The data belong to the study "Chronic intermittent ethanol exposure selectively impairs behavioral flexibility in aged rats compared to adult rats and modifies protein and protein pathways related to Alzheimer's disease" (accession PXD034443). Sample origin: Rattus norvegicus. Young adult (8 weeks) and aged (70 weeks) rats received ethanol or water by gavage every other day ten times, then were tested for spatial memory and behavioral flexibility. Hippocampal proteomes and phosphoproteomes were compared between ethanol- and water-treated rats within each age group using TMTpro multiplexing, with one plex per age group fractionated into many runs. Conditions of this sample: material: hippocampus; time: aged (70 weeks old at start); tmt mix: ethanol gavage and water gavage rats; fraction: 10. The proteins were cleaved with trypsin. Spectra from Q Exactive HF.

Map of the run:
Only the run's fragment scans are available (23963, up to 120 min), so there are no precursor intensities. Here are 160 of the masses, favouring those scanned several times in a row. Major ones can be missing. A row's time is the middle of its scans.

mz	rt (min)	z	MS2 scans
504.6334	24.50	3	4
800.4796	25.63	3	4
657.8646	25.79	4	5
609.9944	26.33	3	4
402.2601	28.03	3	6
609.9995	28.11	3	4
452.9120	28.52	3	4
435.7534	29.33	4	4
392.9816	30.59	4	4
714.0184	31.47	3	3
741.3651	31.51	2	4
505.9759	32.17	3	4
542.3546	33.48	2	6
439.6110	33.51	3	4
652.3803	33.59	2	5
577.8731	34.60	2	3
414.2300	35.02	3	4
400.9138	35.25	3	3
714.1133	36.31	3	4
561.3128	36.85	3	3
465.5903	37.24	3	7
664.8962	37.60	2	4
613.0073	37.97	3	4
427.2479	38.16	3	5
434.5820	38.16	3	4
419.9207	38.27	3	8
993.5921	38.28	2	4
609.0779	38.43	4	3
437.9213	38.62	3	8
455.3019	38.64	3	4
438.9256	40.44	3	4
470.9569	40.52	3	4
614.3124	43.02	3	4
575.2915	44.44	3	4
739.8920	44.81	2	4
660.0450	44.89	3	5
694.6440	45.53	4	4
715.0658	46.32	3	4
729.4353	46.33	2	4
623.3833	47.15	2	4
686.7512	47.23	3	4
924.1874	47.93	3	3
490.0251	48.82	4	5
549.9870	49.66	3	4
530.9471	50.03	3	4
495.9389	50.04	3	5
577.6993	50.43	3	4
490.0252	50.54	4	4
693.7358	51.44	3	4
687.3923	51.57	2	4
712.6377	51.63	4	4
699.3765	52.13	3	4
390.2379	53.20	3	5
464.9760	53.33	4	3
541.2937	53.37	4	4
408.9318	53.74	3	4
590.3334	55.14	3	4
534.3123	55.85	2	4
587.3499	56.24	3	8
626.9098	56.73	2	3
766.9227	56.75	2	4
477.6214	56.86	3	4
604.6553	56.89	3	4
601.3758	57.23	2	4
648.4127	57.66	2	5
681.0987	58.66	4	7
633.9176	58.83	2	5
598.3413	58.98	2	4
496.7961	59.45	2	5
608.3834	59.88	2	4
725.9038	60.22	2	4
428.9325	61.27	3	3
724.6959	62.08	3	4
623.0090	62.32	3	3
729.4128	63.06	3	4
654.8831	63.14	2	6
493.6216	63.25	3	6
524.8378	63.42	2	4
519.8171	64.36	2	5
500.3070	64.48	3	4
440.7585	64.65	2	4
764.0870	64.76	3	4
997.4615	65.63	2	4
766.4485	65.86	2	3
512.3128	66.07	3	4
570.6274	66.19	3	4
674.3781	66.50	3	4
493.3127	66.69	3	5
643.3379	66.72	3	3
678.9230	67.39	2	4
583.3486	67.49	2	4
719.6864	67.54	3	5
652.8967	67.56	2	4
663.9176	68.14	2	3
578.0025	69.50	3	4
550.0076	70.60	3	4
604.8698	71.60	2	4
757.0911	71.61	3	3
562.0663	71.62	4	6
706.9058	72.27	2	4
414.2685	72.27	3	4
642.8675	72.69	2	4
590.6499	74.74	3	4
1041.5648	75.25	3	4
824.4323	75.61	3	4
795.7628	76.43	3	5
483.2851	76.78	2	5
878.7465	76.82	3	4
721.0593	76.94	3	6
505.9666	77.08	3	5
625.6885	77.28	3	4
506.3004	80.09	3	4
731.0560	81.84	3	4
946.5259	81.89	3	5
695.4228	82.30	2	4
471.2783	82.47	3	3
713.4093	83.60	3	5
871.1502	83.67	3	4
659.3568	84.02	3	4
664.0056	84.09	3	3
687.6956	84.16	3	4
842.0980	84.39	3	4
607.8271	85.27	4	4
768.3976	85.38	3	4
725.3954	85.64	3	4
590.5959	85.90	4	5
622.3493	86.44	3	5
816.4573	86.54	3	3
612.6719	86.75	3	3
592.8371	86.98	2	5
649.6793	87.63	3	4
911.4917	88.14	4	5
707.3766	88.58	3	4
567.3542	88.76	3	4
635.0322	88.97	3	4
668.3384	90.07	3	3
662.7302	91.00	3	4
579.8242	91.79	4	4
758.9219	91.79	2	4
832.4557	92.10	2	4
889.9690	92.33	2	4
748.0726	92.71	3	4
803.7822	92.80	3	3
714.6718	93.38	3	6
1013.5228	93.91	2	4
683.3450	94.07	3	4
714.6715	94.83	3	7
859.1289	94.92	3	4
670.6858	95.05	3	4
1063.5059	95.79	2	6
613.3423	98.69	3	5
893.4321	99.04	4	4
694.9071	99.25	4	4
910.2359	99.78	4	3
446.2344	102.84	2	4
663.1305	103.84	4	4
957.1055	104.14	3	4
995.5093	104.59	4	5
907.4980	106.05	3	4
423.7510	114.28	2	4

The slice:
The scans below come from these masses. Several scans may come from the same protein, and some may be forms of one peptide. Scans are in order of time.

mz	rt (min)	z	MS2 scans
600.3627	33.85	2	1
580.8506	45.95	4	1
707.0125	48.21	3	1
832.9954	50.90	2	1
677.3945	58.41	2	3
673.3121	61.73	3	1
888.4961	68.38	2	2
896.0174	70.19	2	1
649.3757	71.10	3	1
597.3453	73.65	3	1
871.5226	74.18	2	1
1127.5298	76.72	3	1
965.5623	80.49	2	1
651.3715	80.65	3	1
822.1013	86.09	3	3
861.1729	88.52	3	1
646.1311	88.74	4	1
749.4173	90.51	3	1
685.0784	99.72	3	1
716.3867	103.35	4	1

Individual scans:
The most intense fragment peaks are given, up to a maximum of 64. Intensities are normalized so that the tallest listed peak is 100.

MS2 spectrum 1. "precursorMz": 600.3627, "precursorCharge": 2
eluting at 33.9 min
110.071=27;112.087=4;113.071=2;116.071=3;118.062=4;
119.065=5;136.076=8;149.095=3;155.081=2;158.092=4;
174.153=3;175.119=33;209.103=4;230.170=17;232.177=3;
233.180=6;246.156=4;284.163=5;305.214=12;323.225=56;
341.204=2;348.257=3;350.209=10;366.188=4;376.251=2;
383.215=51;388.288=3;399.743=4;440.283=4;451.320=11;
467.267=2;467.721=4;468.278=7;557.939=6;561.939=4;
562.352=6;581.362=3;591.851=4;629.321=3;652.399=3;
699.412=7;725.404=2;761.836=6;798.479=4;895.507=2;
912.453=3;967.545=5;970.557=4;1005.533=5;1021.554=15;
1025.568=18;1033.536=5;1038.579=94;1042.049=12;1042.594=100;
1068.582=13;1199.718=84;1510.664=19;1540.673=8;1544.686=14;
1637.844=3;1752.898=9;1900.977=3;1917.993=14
Peptide: [TMTpro]-GLSHVLNR
How sure: probable, 90%
Protein: MMS19 nucleotide excision repair protein (Mms19, M0R6T4)
Marked peaks: [(175.119, "y1"), (725.404, "y6"), (562.352, "b3"), (699.412, "b4"), (350.209, "b4(2+)"), (798.479, "b5"), (399.743, "b5(2+)"), (158.092, "y1-NH3"), (341.204, "b4-H2O(2+)"), (591.851, "prec-NH3(2+)"), (1199.718, "prec"), (110.071, "H immonium"), (112.087, "R-NH3 immonium"), (305.214, "whole tag")]

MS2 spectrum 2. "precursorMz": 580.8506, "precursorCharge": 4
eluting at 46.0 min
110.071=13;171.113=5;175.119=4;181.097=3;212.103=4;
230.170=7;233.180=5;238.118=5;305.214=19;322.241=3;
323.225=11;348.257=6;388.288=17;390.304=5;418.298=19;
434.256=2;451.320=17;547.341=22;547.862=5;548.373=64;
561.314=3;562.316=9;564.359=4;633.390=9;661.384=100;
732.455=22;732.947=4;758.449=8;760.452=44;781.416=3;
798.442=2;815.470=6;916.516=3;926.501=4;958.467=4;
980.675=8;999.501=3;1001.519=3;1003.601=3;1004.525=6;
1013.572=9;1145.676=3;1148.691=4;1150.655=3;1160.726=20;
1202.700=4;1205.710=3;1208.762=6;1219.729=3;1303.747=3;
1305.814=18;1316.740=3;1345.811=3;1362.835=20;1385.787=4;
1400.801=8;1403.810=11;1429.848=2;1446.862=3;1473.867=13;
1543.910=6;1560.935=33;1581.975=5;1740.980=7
Peptide: [TMTpro]-IENVPTGPNNK[TMTpro]PK[TMTpro]
How sure: confident, 99%
Protein: Peptidyl-prolyl cis-trans isomerase (Ppih, A6JZN2)
Marked peaks: [(451.320, "y1"), (548.373, "y2"), (980.675, "y3"), (547.862, "y4(2+)"), (1208.762, "y5"), (1305.814, "y6"), (1362.835, "y7"), (1560.935, "y9"), (418.298, "b1"), (547.341, "b2"), (661.384, "b3"), (760.452, "b4"), (1345.811, "y7-NH3"), (1446.862, "y8-NH3"), (1543.910, "y9-NH3"), (390.304, "a1"), (633.390, "a3"), (732.455, "a4"), (212.103, "internal-PN"), (758.449, "internal-PNNK[TMTpro]"), (305.214, "whole tag")]

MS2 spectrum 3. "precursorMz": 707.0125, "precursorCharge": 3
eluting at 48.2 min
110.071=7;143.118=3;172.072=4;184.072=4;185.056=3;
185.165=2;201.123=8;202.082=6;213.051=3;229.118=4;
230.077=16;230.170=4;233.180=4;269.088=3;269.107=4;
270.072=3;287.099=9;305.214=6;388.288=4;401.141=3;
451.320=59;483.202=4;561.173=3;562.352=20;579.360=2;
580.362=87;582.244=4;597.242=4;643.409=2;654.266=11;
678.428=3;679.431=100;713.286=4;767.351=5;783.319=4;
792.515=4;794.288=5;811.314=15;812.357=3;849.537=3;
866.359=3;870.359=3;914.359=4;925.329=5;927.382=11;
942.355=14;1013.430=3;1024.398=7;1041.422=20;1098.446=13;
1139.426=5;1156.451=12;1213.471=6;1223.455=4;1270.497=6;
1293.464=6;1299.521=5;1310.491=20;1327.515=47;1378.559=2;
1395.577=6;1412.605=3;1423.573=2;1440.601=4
Peptide: NDGNC[Carbamidomethyl]IHMVDNGIVEK[TMTpro]
How sure: confident, 99%
Protein: Rap1 GTPase-GDP dissociation stimulator 1 (Rap1gds1, A0A0G2K1D2)
Marked peaks: [(451.320, "y1"), (580.362, "y2"), (679.431, "y3"), (792.515, "y4"), (849.537, "y5"), (230.077, "b2"), (287.099, "b3"), (401.141, "b4"), (561.173, "b5"), (811.314, "b7"), (942.355, "b8"), (1041.422, "b9"), (1156.451, "b10"), (1270.497, "b11"), (1327.515, "b12"), (1440.601, "b13"), (562.352, "y2-H2O"), (213.051, "b2-NH3"), (269.088, "b3-H2O"), (270.072, "b3-NH3"), (794.288, "b7-NH3"), (925.329, "b8-NH3"), (1024.398, "b9-NH3"), (1139.426, "b10-NH3"), (1310.491, "b12-NH3"), (1423.573, "b13-NH3"), (202.082, "a2"), (783.319, "a7"), (914.359, "a8"), (1013.430, "a9"), (1299.521, "a12"), (1412.605, "a13"), (172.072, "internal-GN"), (201.123, "internal-VE-CO"), (229.118, "internal-VE"), (269.107, "internal-HM"), (483.202, "internal-HMVD"), (110.071, "H immonium"), (305.214, "whole tag")]

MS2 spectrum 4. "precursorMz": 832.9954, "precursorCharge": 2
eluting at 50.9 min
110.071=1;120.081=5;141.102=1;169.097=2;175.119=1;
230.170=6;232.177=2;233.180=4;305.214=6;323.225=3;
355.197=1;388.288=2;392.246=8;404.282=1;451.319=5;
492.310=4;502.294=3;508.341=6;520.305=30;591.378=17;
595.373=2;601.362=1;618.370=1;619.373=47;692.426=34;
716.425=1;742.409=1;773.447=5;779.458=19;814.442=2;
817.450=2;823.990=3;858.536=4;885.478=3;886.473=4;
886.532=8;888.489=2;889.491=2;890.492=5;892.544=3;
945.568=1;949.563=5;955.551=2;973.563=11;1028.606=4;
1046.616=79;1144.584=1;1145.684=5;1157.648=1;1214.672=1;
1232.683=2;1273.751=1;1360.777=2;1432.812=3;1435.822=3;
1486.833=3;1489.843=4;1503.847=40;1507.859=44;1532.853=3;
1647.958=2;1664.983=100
Peptide: [TMTpro]-SQVPGLSPSGK[TMTpro]
How sure: confident, 99%
Protein: Hydroxyacid-oxoacid transhydrogenase, mitochondrial (Adhfe1, Q4QQW3)
Marked peaks: [(451.319, "y1"), (508.341, "y2"), (595.373, "y3"), (692.426, "y4"), (779.458, "y5"), (892.544, "y6"), (949.563, "y7"), (1046.616, "y8"), (1145.684, "y9"), (1273.751, "y10"), (392.246, "b1"), (520.305, "b2"), (619.373, "b3"), (716.425, "b4"), (773.447, "b5"), (886.532, "b6"), (973.563, "b7"), (1157.648, "b9"), (1214.672, "b10"), (1028.606, "y8-H2O"), (502.294, "b2-H2O"), (601.362, "b3-H2O"), (955.551, "b7-H2O"), (492.310, "a2"), (591.378, "a3"), (858.536, "a6"), (945.568, "a7"), (823.990, "prec-H2O(2+)"), (1664.983, "prec"), (355.197, "internal-PGLS"), (305.214, "whole tag")]

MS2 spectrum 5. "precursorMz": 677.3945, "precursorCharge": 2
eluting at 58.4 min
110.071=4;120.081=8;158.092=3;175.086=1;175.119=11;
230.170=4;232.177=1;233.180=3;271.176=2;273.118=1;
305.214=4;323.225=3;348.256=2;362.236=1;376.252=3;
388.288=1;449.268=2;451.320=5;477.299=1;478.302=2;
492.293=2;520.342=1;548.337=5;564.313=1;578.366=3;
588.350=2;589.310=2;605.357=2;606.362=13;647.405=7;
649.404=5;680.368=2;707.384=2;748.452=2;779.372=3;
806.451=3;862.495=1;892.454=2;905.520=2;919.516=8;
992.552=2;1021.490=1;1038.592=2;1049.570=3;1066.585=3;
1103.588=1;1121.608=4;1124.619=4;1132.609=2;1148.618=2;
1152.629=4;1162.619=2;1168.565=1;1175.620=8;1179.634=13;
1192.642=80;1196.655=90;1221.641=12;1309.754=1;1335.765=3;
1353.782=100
Peptide: [TMTpro]-GSVVTNGFLR
How sure: confident, 99%
Protein: Trifunctional purine biosynthetic protein adenosine-3 (Gart, A6JLG8)
Marked peaks: [(175.119, "y1"), (492.293, "y4"), (707.384, "y6"), (806.451, "y7"), (905.520, "y8"), (992.552, "y9"), (362.236, "b1"), (449.268, "b2"), (548.337, "b3"), (647.405, "b4"), (748.452, "b5"), (862.495, "b6"), (919.516, "b7"), (1066.585, "b8"), (158.092, "y1-NH3"), (271.176, "y2-NH3"), (589.310, "y5-NH3"), (520.342, "a3"), (1038.592, "a8"), (1353.782, "prec"), (120.081, "F immonium"), (305.214, "whole tag")]

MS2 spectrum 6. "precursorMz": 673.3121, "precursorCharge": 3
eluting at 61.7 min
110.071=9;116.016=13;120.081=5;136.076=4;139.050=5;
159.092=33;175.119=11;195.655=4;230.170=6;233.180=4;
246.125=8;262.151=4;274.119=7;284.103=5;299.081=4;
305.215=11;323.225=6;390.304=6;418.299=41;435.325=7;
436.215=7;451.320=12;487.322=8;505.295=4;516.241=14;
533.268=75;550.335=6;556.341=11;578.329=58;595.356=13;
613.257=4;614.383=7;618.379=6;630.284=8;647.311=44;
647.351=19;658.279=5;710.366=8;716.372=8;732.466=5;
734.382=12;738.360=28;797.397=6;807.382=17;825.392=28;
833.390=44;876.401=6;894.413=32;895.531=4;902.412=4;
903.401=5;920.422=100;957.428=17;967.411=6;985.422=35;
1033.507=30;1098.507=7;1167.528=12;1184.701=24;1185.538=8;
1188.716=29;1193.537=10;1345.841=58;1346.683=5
Peptide: [TMTpro]-LC[Carbamidomethyl]C[Carbamidomethyl]SC[Carbamidomethyl]ISWNPSSSR
How sure: confident, 99%
Protein: Nucleoporin SEH1 (rCG_46902, A6IXW2)
Marked peaks: [(175.119, "y1"), (262.151, "y2"), (436.215, "y4"), (533.268, "y5"), (647.311, "y6"), (833.390, "y7"), (920.422, "y8"), (1033.507, "y9"), (1193.537, "y10"), (418.299, "b1"), (578.329, "b2"), (738.360, "b3"), (825.392, "b4"), (985.422, "b5"), (1098.507, "b6"), (1185.538, "b7"), (516.241, "y5-NH3"), (630.284, "y6-NH3"), (902.412, "y8-H2O"), (903.401, "y8-NH3"), (807.382, "b4-H2O"), (967.411, "b5-H2O"), (1167.528, "b7-H2O"), (390.304, "a1"), (550.335, "a2"), (710.366, "a3"), (797.397, "a4"), (957.428, "a5"), (246.125, "internal-SW-CO"), (274.119, "internal-SW"), (159.092, "W immonium"), (305.215, "whole tag")]

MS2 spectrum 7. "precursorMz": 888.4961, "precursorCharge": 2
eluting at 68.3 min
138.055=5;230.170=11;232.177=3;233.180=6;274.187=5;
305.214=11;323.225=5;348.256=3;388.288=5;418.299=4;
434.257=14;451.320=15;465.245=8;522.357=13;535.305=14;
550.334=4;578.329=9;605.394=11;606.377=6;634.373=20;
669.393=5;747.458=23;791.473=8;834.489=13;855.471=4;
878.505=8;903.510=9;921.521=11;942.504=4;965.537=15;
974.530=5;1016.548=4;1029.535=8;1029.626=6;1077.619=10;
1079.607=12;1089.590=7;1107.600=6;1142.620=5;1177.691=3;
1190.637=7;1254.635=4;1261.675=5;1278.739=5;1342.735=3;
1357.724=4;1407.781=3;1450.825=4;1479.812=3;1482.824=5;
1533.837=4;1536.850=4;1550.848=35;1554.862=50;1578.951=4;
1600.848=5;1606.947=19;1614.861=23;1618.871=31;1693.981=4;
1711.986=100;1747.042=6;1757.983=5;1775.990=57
Peptide: [TMTpro]-ETVLSSWM[Oxidation]AK[TMTpro]
How sure: confident, 99%
Protein: Calcium-dependent secretion activator 1 (Cadps, Q62717)
Marked peaks: [(451.320, "y1"), (522.357, "y2"), (669.393, "y3"), (855.471, "y4"), (942.504, "y5"), (1029.535, "y6"), (1142.620, "y7"), (1342.735, "y9"), (434.257, "b1"), (535.305, "b2"), (634.373, "b3"), (747.458, "b4"), (834.489, "b5"), (921.521, "b6"), (1107.600, "b7"), (1254.635, "b8"), (605.394, "y3-CH4SO"), (791.473, "y4-CH4SO"), (878.505, "y5-CH4SO"), (965.537, "y6-CH4SO"), (1177.691, "y8-CH4SO"), (1278.739, "y9-CH4SO"), (903.510, "b6-H2O"), (1089.590, "b7-H2O"), (1190.637, "b8-CH4SO"), (1261.675, "b9-CH4SO"), (606.377, "a3"), (1079.607, "a7"), (1775.990, "prec"), (305.214, "whole tag")]

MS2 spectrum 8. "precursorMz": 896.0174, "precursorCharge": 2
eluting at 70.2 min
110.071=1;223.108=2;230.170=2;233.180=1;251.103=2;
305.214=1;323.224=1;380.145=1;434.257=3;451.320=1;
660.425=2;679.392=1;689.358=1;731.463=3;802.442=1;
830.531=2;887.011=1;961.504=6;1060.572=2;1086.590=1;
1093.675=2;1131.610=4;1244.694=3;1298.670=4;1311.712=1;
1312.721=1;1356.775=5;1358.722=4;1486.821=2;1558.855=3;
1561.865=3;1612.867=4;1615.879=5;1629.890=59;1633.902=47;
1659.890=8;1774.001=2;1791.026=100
Peptide: unassigned

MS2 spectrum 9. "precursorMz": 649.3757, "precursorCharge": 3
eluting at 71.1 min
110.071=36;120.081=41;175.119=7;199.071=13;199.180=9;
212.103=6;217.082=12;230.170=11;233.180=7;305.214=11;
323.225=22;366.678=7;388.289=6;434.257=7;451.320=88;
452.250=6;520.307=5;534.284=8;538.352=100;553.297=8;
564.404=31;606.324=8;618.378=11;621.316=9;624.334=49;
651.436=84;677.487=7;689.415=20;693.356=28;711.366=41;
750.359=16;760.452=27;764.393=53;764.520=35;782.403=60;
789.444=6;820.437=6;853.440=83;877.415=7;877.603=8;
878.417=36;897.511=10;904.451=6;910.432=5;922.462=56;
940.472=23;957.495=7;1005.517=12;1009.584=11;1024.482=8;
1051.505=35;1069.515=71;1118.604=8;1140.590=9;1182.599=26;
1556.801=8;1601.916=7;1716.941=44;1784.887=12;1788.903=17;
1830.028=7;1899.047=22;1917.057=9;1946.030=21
Peptide: [TMTpro]-M[Oxidation]TASAASELILSK[TMTpro]
How sure: confident, 99%
Protein: Calcium-dependent secretion activator 1 (Cadps, Q62717)
Marked peaks: [(451.320, "y1"), (538.352, "y2"), (651.436, "y3"), (764.520, "y4"), (877.603, "y5"), (618.378, "y9(2+)"), (452.250, "b1"), (553.297, "b2"), (624.334, "b3"), (711.366, "b4"), (782.403, "b5"), (853.440, "b6"), (940.472, "b7"), (1069.515, "b8"), (1182.599, "b9"), (606.324, "b3-H2O"), (693.356, "b4-H2O"), (764.393, "b5-H2O"), (789.444, "b6-CH4SO"), (922.462, "b7-H2O"), (1005.517, "b8-CH4SO"), (1051.505, "b8-H2O"), (1118.604, "b9-CH4SO"), (199.071, "internal-SE-H2O"), (217.082, "internal-SE"), (305.214, "whole tag")]

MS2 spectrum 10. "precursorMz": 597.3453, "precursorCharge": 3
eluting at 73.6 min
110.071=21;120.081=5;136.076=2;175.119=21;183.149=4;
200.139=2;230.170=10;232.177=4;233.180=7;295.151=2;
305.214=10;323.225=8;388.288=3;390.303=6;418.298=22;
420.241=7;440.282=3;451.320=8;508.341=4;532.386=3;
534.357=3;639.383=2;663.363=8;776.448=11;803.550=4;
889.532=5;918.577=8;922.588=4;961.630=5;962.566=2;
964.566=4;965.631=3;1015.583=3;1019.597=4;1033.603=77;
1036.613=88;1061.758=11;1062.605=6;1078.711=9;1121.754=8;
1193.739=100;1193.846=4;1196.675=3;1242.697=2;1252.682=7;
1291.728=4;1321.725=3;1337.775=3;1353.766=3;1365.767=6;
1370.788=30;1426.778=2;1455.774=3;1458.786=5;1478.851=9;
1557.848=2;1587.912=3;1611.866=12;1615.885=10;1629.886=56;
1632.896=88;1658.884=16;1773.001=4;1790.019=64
Peptide: unidentified

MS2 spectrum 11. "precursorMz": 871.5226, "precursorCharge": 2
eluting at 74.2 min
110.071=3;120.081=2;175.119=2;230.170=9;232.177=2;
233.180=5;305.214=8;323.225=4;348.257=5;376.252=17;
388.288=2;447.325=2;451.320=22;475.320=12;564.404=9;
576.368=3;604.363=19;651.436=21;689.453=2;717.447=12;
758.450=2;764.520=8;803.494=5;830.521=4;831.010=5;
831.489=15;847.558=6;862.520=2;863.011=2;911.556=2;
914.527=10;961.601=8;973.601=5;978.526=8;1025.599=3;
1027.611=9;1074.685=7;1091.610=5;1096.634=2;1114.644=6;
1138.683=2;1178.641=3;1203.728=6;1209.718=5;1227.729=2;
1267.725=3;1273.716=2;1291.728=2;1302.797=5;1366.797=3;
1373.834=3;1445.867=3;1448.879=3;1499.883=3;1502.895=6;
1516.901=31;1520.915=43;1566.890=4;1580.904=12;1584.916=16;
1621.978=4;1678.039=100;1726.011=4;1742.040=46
Peptide: [TMTpro]-AVELNM[Oxidation]ISLK[TMTpro]
How sure: confident, 99%
Protein: Phosphoserine aminotransferase (Psat1, A0A0G2KAC0)
Marked peaks: [(451.320, "y1"), (564.404, "y2"), (651.436, "y3"), (764.520, "y4"), (911.556, "y5"), (1025.599, "y6"), (1138.683, "y7"), (1267.725, "y8"), (1366.797, "y9"), (376.252, "b1"), (475.320, "b2"), (604.363, "b3"), (717.447, "b4"), (831.489, "b5"), (978.526, "b6"), (1091.610, "b7"), (1178.641, "b8"), (1291.728, "b9"), (847.558, "y5-CH4SO"), (961.601, "y6-CH4SO"), (1074.685, "y7-CH4SO"), (1203.728, "y8-CH4SO"), (1302.797, "y9-CH4SO"), (914.527, "b6-CH4SO"), (1027.611, "b7-CH4SO"), (1114.644, "b8-CH4SO"), (1227.729, "b9-CH4SO"), (1273.716, "b9-H2O"), (348.257, "a1"), (447.325, "a2"), (576.368, "a3"), (689.453, "a4"), (803.494, "a5"), (862.520, "prec-H2O(2+)"), (863.011, "prec-NH3(2+)"), (1742.040, "prec"), (305.214, "whole tag")]

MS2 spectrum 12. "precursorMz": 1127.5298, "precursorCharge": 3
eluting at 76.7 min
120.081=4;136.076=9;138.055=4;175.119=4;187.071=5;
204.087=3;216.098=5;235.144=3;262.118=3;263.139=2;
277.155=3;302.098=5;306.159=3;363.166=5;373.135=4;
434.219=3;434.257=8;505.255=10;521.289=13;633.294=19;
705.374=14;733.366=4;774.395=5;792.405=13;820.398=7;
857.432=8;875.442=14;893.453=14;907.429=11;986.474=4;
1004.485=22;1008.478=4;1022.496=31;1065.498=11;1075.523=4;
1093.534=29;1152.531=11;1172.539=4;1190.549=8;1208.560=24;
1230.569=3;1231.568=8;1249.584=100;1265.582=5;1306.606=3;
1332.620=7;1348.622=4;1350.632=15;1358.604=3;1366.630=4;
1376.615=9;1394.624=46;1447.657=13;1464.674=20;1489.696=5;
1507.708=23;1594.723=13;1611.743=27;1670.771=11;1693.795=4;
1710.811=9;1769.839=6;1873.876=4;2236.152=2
Peptide: [TMTpro]-ESPSSTEADGELYVFNTPSGTSSVEAQMR
How sure: confident, 99%
Protein: GRB2-associated binding protein 1 (Gab1, A0ABK0M2Z7)
Marked peaks: [(175.119, "y1"), (306.159, "y2"), (434.219, "y3"), (505.255, "y4"), (733.366, "y6"), (820.398, "y7"), (907.429, "y8"), (1008.478, "y9"), (1065.498, "y10"), (1152.531, "y11"), (1249.584, "y12"), (1350.632, "y13"), (1464.674, "y14"), (1611.743, "y15"), (1710.811, "y16"), (1873.876, "y17"), (434.257, "b1"), (521.289, "b2"), (705.374, "b4"), (792.405, "b5"), (893.453, "b6"), (1022.496, "b7"), (1093.534, "b8"), (1208.560, "b9"), (1265.582, "b10"), (1394.624, "b11"), (1507.708, "b12"), (1670.771, "b13"), (1769.839, "b14"), (1231.568, "y12-H2O"), (1332.620, "y13-H2O"), (1447.657, "y14-NH3"), (1594.723, "y15-NH3"), (1693.795, "y16-NH3"), (774.395, "b5-H2O"), (875.442, "b6-H2O"), (1004.485, "b7-H2O"), (1075.523, "b8-H2O"), (1190.549, "b9-H2O"), (1376.615, "b11-H2O"), (1489.696, "b12-H2O"), (1366.630, "a11"), (187.071, "internal-AD"), (216.098, "internal-NT"), (235.144, "internal-YV-CO"), (262.118, "internal-FN"), (263.139, "internal-YV"), (277.155, "internal-LY"), (302.098, "internal-DGE"), (363.166, "internal-FNT"), (373.135, "internal-EADG"), (120.081, "F immonium"), (136.076, "Y immonium")]

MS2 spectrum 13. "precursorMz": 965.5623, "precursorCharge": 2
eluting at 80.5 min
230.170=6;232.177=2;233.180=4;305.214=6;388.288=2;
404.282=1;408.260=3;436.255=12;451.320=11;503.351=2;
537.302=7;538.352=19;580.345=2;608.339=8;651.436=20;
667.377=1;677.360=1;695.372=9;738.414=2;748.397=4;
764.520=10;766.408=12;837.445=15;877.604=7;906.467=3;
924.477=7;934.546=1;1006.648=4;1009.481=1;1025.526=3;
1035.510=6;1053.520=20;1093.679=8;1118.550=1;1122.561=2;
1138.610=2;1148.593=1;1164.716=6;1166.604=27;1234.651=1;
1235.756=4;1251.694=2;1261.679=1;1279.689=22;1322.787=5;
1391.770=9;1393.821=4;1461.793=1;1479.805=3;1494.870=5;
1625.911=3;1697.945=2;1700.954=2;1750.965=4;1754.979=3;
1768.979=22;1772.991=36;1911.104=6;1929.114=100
Compared with scan 9, the neutral mass is about 16.00 Da lighter. Recurring here: scan 9's y1, y2, y3, y4 and y5. Shifted by that mass: that scan's b1 to 436.255, b2 to 537.302, b3 to 608.339, b4 to 695.372, b5 to 766.408.
Peptide: [TMTpro]-MTASAASELILSK[TMTpro]
How sure: confident, 99%
Protein: Calcium-dependent secretion activator 1 (Cadps, Q62717)
Marked peaks: [(451.320, "y1"), (538.352, "y2"), (651.436, "y3"), (764.520, "y4"), (877.604, "y5"), (1006.648, "y6"), (1093.679, "y7"), (1164.716, "y8"), (1235.756, "y9"), (1322.787, "y10"), (1393.821, "y11"), (1494.870, "y12"), (436.255, "b1"), (537.302, "b2"), (608.339, "b3"), (695.372, "b4"), (766.408, "b5"), (837.445, "b6"), (924.477, "b7"), (1053.520, "b8"), (1166.604, "b9"), (1279.689, "b10"), (1479.805, "b12"), (677.360, "b4-H2O"), (748.397, "b5-H2O"), (906.467, "b7-H2O"), (1035.510, "b8-H2O"), (1148.593, "b9-H2O"), (1261.679, "b10-H2O"), (1461.793, "b12-H2O"), (408.260, "a1"), (580.345, "a3"), (667.377, "a4"), (738.414, "a5"), (1025.526, "a8"), (1138.610, "a9"), (1251.694, "a10"), (305.214, "whole tag")]

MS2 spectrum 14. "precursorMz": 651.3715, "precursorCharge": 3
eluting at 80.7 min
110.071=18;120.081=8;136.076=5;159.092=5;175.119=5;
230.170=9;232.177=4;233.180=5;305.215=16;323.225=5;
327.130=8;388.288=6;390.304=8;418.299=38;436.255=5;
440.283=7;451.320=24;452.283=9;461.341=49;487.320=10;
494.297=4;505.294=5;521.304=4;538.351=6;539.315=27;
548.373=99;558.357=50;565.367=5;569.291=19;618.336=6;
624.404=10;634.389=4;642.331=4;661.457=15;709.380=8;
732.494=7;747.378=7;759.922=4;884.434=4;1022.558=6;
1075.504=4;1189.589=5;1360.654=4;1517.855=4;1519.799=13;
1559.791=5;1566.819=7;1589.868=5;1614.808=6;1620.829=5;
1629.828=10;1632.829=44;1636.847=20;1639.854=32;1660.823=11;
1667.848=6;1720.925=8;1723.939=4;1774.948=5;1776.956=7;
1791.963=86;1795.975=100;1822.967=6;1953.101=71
Peptide: [TMTpro]-MTASAASELILSK[TMTpro] with a sodium ion in place of a proton (+21.982 Da); the site is not settled
How sure: unlikely, 30%
Other possibilities: other [likely, 70%]
Protein: Calcium-dependent secretion activator 1 (Cadps, Q62717), if the peptide is right
Marked peaks: [(451.320, "y1"), (538.351, "y2"), (436.255, "b1"), (1075.504, "b8"), (305.215, "whole tag")]

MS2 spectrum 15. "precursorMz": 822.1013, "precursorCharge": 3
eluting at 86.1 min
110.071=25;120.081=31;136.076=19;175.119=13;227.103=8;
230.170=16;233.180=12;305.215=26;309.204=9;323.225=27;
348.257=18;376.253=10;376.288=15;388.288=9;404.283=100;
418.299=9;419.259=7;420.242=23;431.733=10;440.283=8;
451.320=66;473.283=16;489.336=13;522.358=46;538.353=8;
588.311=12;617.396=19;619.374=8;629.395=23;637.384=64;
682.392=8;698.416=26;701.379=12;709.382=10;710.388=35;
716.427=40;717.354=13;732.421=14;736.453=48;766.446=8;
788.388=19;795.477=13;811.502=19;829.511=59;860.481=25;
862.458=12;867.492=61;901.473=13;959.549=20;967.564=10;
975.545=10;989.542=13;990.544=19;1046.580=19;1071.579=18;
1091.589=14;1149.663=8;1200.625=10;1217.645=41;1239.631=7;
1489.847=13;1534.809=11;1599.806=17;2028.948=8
Peptide: [TMTpro]-VPQSIC[Carbamidomethyl]TM[Oxidation]FNVMVDAK[TMTpro]
How sure: confident, 99%
Protein: Calcium-dependent secretion activator 1 (Cadps, Q62717)
Marked peaks: [(451.320, "y1"), (522.358, "y2"), (637.384, "y3"), (736.453, "y4"), (867.492, "y5"), (404.283, "b1"), (629.395, "b3"), (716.427, "b4"), (829.511, "b5"), (989.542, "b6"), (619.374, "y3-H2O"), (698.416, "b4-H2O"), (811.502, "b5-H2O"), (376.288, "a1"), (120.081, "F immonium"), (305.215, "whole tag")]

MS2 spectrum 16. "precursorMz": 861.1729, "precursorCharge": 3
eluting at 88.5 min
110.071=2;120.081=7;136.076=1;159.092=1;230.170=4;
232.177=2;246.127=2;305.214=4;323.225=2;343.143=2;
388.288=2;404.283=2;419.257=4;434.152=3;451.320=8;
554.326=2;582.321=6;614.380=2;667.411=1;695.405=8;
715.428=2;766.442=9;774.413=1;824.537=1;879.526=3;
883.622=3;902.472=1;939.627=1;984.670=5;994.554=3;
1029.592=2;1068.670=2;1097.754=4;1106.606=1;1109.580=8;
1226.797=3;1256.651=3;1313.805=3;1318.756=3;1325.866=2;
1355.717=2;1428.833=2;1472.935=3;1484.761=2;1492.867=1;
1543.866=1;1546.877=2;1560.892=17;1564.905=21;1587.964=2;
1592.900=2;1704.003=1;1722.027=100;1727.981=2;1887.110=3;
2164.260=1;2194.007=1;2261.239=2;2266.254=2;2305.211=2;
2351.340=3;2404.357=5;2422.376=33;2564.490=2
Peptide: [TMTpro]-NYIALDDFVELTK[TMTpro]K[TMTpro]
How sure: confident, 99%
Protein: Wolframin ER transmembrane glycoprotein (Wfs1, E9PT53)
Marked peaks: [(451.320, "y1"), (883.622, "y2"), (984.670, "y3"), (1097.754, "y4"), (1226.797, "y5"), (1325.866, "y6"), (1472.935, "y7"), (1587.964, "y8"), (1887.110, "y11"), (419.257, "b1"), (582.321, "b2"), (695.405, "b3"), (766.442, "b4"), (879.526, "b5"), (994.554, "b6"), (1109.580, "b7"), (1256.651, "b8"), (1355.717, "b9"), (1484.761, "b10"), (554.326, "a2"), (667.411, "a3"), (120.081, "F immonium"), (136.076, "Y immonium"), (305.214, "whole tag")]

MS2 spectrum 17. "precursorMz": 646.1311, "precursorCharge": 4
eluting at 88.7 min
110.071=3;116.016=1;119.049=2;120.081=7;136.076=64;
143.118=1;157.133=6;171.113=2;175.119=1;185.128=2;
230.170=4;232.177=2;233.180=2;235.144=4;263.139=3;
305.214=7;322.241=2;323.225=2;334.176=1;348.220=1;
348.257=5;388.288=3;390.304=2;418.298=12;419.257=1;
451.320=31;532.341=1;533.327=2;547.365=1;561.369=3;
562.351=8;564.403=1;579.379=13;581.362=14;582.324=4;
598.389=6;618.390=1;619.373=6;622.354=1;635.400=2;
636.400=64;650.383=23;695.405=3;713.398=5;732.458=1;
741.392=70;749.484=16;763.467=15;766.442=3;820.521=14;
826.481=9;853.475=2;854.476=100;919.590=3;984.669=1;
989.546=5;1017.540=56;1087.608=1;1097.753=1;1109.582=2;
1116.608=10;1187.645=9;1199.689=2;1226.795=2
Same neutral mass as scan 16, in a different charge state and at about the same time. The peaks in common include scan 16's b2, b3, b4, b7, y1, y3, y4 and y5.
Peptide: [TMTpro]-NYIALDDFVELTK[TMTpro]K[TMTpro]
How sure: confident, 99%
Protein: Wolframin ER transmembrane glycoprotein (Wfs1, E9PT53)
Marked peaks: [(451.320, "y1"), (984.669, "y3"), (1097.753, "y4"), (1226.795, "y5"), (419.257, "b1"), (582.324, "b2"), (695.405, "b3"), (766.442, "b4"), (1109.582, "b7"), (120.081, "F immonium"), (136.076, "Y immonium"), (305.214, "whole tag")]

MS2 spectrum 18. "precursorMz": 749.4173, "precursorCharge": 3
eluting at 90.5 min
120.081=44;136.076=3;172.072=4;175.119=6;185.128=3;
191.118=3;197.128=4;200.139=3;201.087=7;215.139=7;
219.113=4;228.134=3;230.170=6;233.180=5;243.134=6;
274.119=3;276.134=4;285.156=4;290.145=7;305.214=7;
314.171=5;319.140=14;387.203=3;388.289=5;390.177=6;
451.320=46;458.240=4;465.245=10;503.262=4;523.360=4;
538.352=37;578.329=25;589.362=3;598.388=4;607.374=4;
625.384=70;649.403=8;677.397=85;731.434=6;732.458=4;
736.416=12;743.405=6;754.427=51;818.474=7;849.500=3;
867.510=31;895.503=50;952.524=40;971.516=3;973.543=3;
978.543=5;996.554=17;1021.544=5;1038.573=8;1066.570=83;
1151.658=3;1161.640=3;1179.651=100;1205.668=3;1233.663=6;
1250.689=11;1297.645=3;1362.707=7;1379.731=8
Peptide: [TMTpro]-C[Carbamidomethyl]LVAFGNLAELESSK[TMTpro]
How sure: confident, 99%
Protein: Rap1 GTPase-GDP dissociation stimulator 1 (Rap1gds1, A0A0G2K1D2)
Marked peaks: [(451.320, "y1"), (538.352, "y2"), (625.384, "y3"), (754.427, "y4"), (867.510, "y5"), (996.554, "y6"), (465.245, "b1"), (578.329, "b2"), (677.397, "b3"), (895.503, "b5"), (952.524, "b6"), (1066.570, "b7"), (1179.651, "b8"), (1250.689, "b9"), (1379.731, "b10"), (607.374, "y3-H2O"), (736.416, "y4-H2O"), (849.500, "y5-H2O"), (978.543, "y6-H2O"), (1161.640, "b8-H2O"), (1233.663, "b9-NH3"), (1362.707, "b10-NH3"), (649.403, "a3"), (1038.573, "a7"), (1151.658, "a8"), (743.405, "prec-H2O(3+)"), (172.072, "internal-GN"), (185.128, "internal-LA"), (191.118, "internal-AF-CO"), (200.139, "internal-NL-CO"), (201.087, "internal-AE"), (215.139, "internal-EL-CO"), (219.113, "internal-AF"), (228.134, "internal-NL"), (243.134, "internal-EL"), (276.134, "internal-AFG"), (285.156, "internal-GNL"), (314.171, "internal-LAE"), (319.140, "internal-FGN"), (390.177, "internal-AFGN"), (120.081, "F immonium"), (305.214, "whole tag")]

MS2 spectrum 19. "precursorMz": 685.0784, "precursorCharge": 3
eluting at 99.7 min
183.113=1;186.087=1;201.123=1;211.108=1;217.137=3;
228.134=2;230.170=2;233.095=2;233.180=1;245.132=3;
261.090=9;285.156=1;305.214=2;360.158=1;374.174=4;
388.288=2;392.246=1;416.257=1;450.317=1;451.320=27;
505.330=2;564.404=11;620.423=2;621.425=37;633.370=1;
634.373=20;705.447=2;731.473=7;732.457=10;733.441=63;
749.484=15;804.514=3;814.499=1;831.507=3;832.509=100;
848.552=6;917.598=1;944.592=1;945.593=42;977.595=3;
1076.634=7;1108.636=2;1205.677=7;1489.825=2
Peptide: [TMTpro]-SLEVVIMEVQGLK[TMTpro]
How sure: confident, 99%
Protein: Calcium-dependent secretion activator 1 (Cadps, Q62717)
Marked peaks: [(451.320, "y1"), (564.404, "y2"), (621.425, "y3"), (749.484, "y4"), (848.552, "y5"), (977.595, "y6"), (1108.636, "y7"), (392.246, "b1"), (505.330, "b2"), (634.373, "b3"), (733.441, "b4"), (832.509, "b5"), (945.593, "b6"), (1076.634, "b7"), (1205.677, "b8"), (1489.825, "b11"), (731.473, "y4-H2O"), (732.457, "y4-NH3"), (814.499, "b5-H2O"), (705.447, "a4"), (804.514, "a5"), (917.598, "a6"), (186.087, "internal-QG"), (217.137, "internal-IM-CO"), (228.134, "internal-VQ"), (233.095, "internal-ME-CO"), (245.132, "internal-IM"), (261.090, "internal-ME"), (285.156, "internal-VQG"), (360.158, "internal-MEV"), (374.174, "internal-IME"), (305.214, "whole tag")]

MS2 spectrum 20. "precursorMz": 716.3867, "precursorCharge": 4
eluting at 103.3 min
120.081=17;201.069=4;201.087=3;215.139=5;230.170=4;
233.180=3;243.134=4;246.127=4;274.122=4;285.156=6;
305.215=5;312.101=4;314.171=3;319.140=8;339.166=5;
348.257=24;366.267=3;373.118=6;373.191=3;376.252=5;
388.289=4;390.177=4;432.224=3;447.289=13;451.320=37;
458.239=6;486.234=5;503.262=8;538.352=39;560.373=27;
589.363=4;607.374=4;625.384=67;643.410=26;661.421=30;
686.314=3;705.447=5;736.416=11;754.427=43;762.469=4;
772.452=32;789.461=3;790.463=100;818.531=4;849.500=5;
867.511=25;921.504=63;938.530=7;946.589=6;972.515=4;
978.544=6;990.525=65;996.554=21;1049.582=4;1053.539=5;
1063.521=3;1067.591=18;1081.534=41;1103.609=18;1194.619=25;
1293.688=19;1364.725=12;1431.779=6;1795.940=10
Compared with scan 18, this peptide measures about 616.29 Da heavier. Shared peaks include scan 18's y1, y2, y3, y4, y5 and y6. Moved by the same mass: scan 18's b1 to 1081.534 (b7 here), b2 to 1194.619 (b8 here), b3 to 1293.688 (b9 here), b8 to 1795.940 (b14 here).
Peptide: [TMTpro]-AALTEMC[Carbamidomethyl]LVAFGNLAELESSK[TMTpro]
How sure: confident, 99%
Protein: Rap1 GTPase-GDP dissociation stimulator 1 (Rap1gds1, A0A0G2K1D2)
Marked peaks: [(451.320, "y1"), (538.352, "y2"), (625.384, "y3"), (754.427, "y4"), (867.511, "y5"), (996.554, "y6"), (1067.591, "y7"), (376.252, "b1"), (447.289, "b2"), (560.373, "b3"), (661.421, "b4"), (790.463, "b5"), (921.504, "b6"), (1081.534, "b7"), (1194.619, "b8"), (1293.688, "b9"), (1364.725, "b10"), (1795.940, "b14"), (607.374, "y3-H2O"), (736.416, "y4-H2O"), (849.500, "y5-H2O"), (978.544, "y6-H2O"), (1049.582, "y7-H2O"), (643.410, "b4-H2O"), (772.452, "b5-H2O"), (1063.521, "b7-H2O"), (348.257, "a1"), (762.469, "a5"), (1053.539, "a7"), (201.087, "internal-AE"), (215.139, "internal-LT"), (243.134, "internal-EL"), (246.127, "internal-C[Carbamidomethyl]L-CO"), (274.122, "internal-C[Carbamidomethyl]L"), (285.156, "internal-GNL"), (314.171, "internal-LAE"), (319.140, "internal-FGN"), (373.191, "internal-C[Carbamidomethyl]LV"), (390.177, "internal-AFGN"), (432.224, "internal-FGNL"), (120.081, "F immonium"), (305.215, "whole tag")]

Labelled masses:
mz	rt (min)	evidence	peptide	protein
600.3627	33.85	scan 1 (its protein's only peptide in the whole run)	[TMTpro]-GLSHVLNR	Mms19 (rests on one peptide)
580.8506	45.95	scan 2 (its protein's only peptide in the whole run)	[TMTpro]-IENVPTGPNNK[TMTpro]PK[TMTpro]	Ppih (rests on one peptide)
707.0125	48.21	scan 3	NDGNC[Carbamidomethyl]IHMVDNGIVEK[TMTpro]	Rap1gds1
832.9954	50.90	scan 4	[TMTpro]-SQVPGLSPSGK[TMTpro]	Adhfe1
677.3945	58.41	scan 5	[TMTpro]-GSVVTNGFLR	Gart
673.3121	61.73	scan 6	[TMTpro]-LC[Carbamidomethyl]C[Carbamidomethyl]SC[Carbamidomethyl]ISWNPSSSR	Nucleoporin SEH1 (A6IXW2)
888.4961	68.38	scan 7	[TMTpro]-ETVLSSWM[Oxidation]AK[TMTpro]	Cadps
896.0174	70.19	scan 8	unknown	-
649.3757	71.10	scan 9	[TMTpro]-M[Oxidation]TASAASELILSK[TMTpro]	Cadps
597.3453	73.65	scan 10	unknown	-
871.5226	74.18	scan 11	[TMTpro]-AVELNM[Oxidation]ISLK[TMTpro]	Psat1
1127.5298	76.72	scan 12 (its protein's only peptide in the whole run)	[TMTpro]-ESPSSTEADGELYVFNTPSGTSSVEAQMR	Gab1 (rests on one peptide)
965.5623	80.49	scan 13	[TMTpro]-MTASAASELILSK[TMTpro]	Cadps
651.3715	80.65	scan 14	[TMTpro]-MTASAASELILSK[TMTpro] plus a sodium ion in place of a proton (+21.982 Da), site not determined (only a guess)	Cadps, if the peptide is right
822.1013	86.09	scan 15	[TMTpro]-VPQSIC[Carbamidomethyl]TM[Oxidation]FNVMVDAK[TMTpro]	Cadps
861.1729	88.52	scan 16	[TMTpro]-NYIALDDFVELTK[TMTpro]K[TMTpro]	Wfs1
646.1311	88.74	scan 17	[TMTpro]-NYIALDDFVELTK[TMTpro]K[TMTpro]	Wfs1
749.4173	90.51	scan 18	[TMTpro]-C[Carbamidomethyl]LVAFGNLAELESSK[TMTpro]	Rap1gds1
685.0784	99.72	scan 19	[TMTpro]-SLEVVIMEVQGLK[TMTpro]	Cadps
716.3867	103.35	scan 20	[TMTpro]-AALTEMC[Carbamidomethyl]LVAFGNLAELESSK[TMTpro]	Rap1gds1

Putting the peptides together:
- Scans 3, 18 and 20: 3 peptides of Rap1 GTPase-GDP dissociation stimulator 1 (Rap1gds1, A0A0G2K1D2). These scans cover residues 196-216 and 346-361 of its 607 residues.
- Scans 7, 9, 13, 15 and 19: 4 peptides of Calcium-dependent secretion activator 1 (Cadps, Q62717). These scans cover residues 229-238, 256-268, 397-409 and 1066-1081 of its 1289 residues. Scan 14 may belong here too.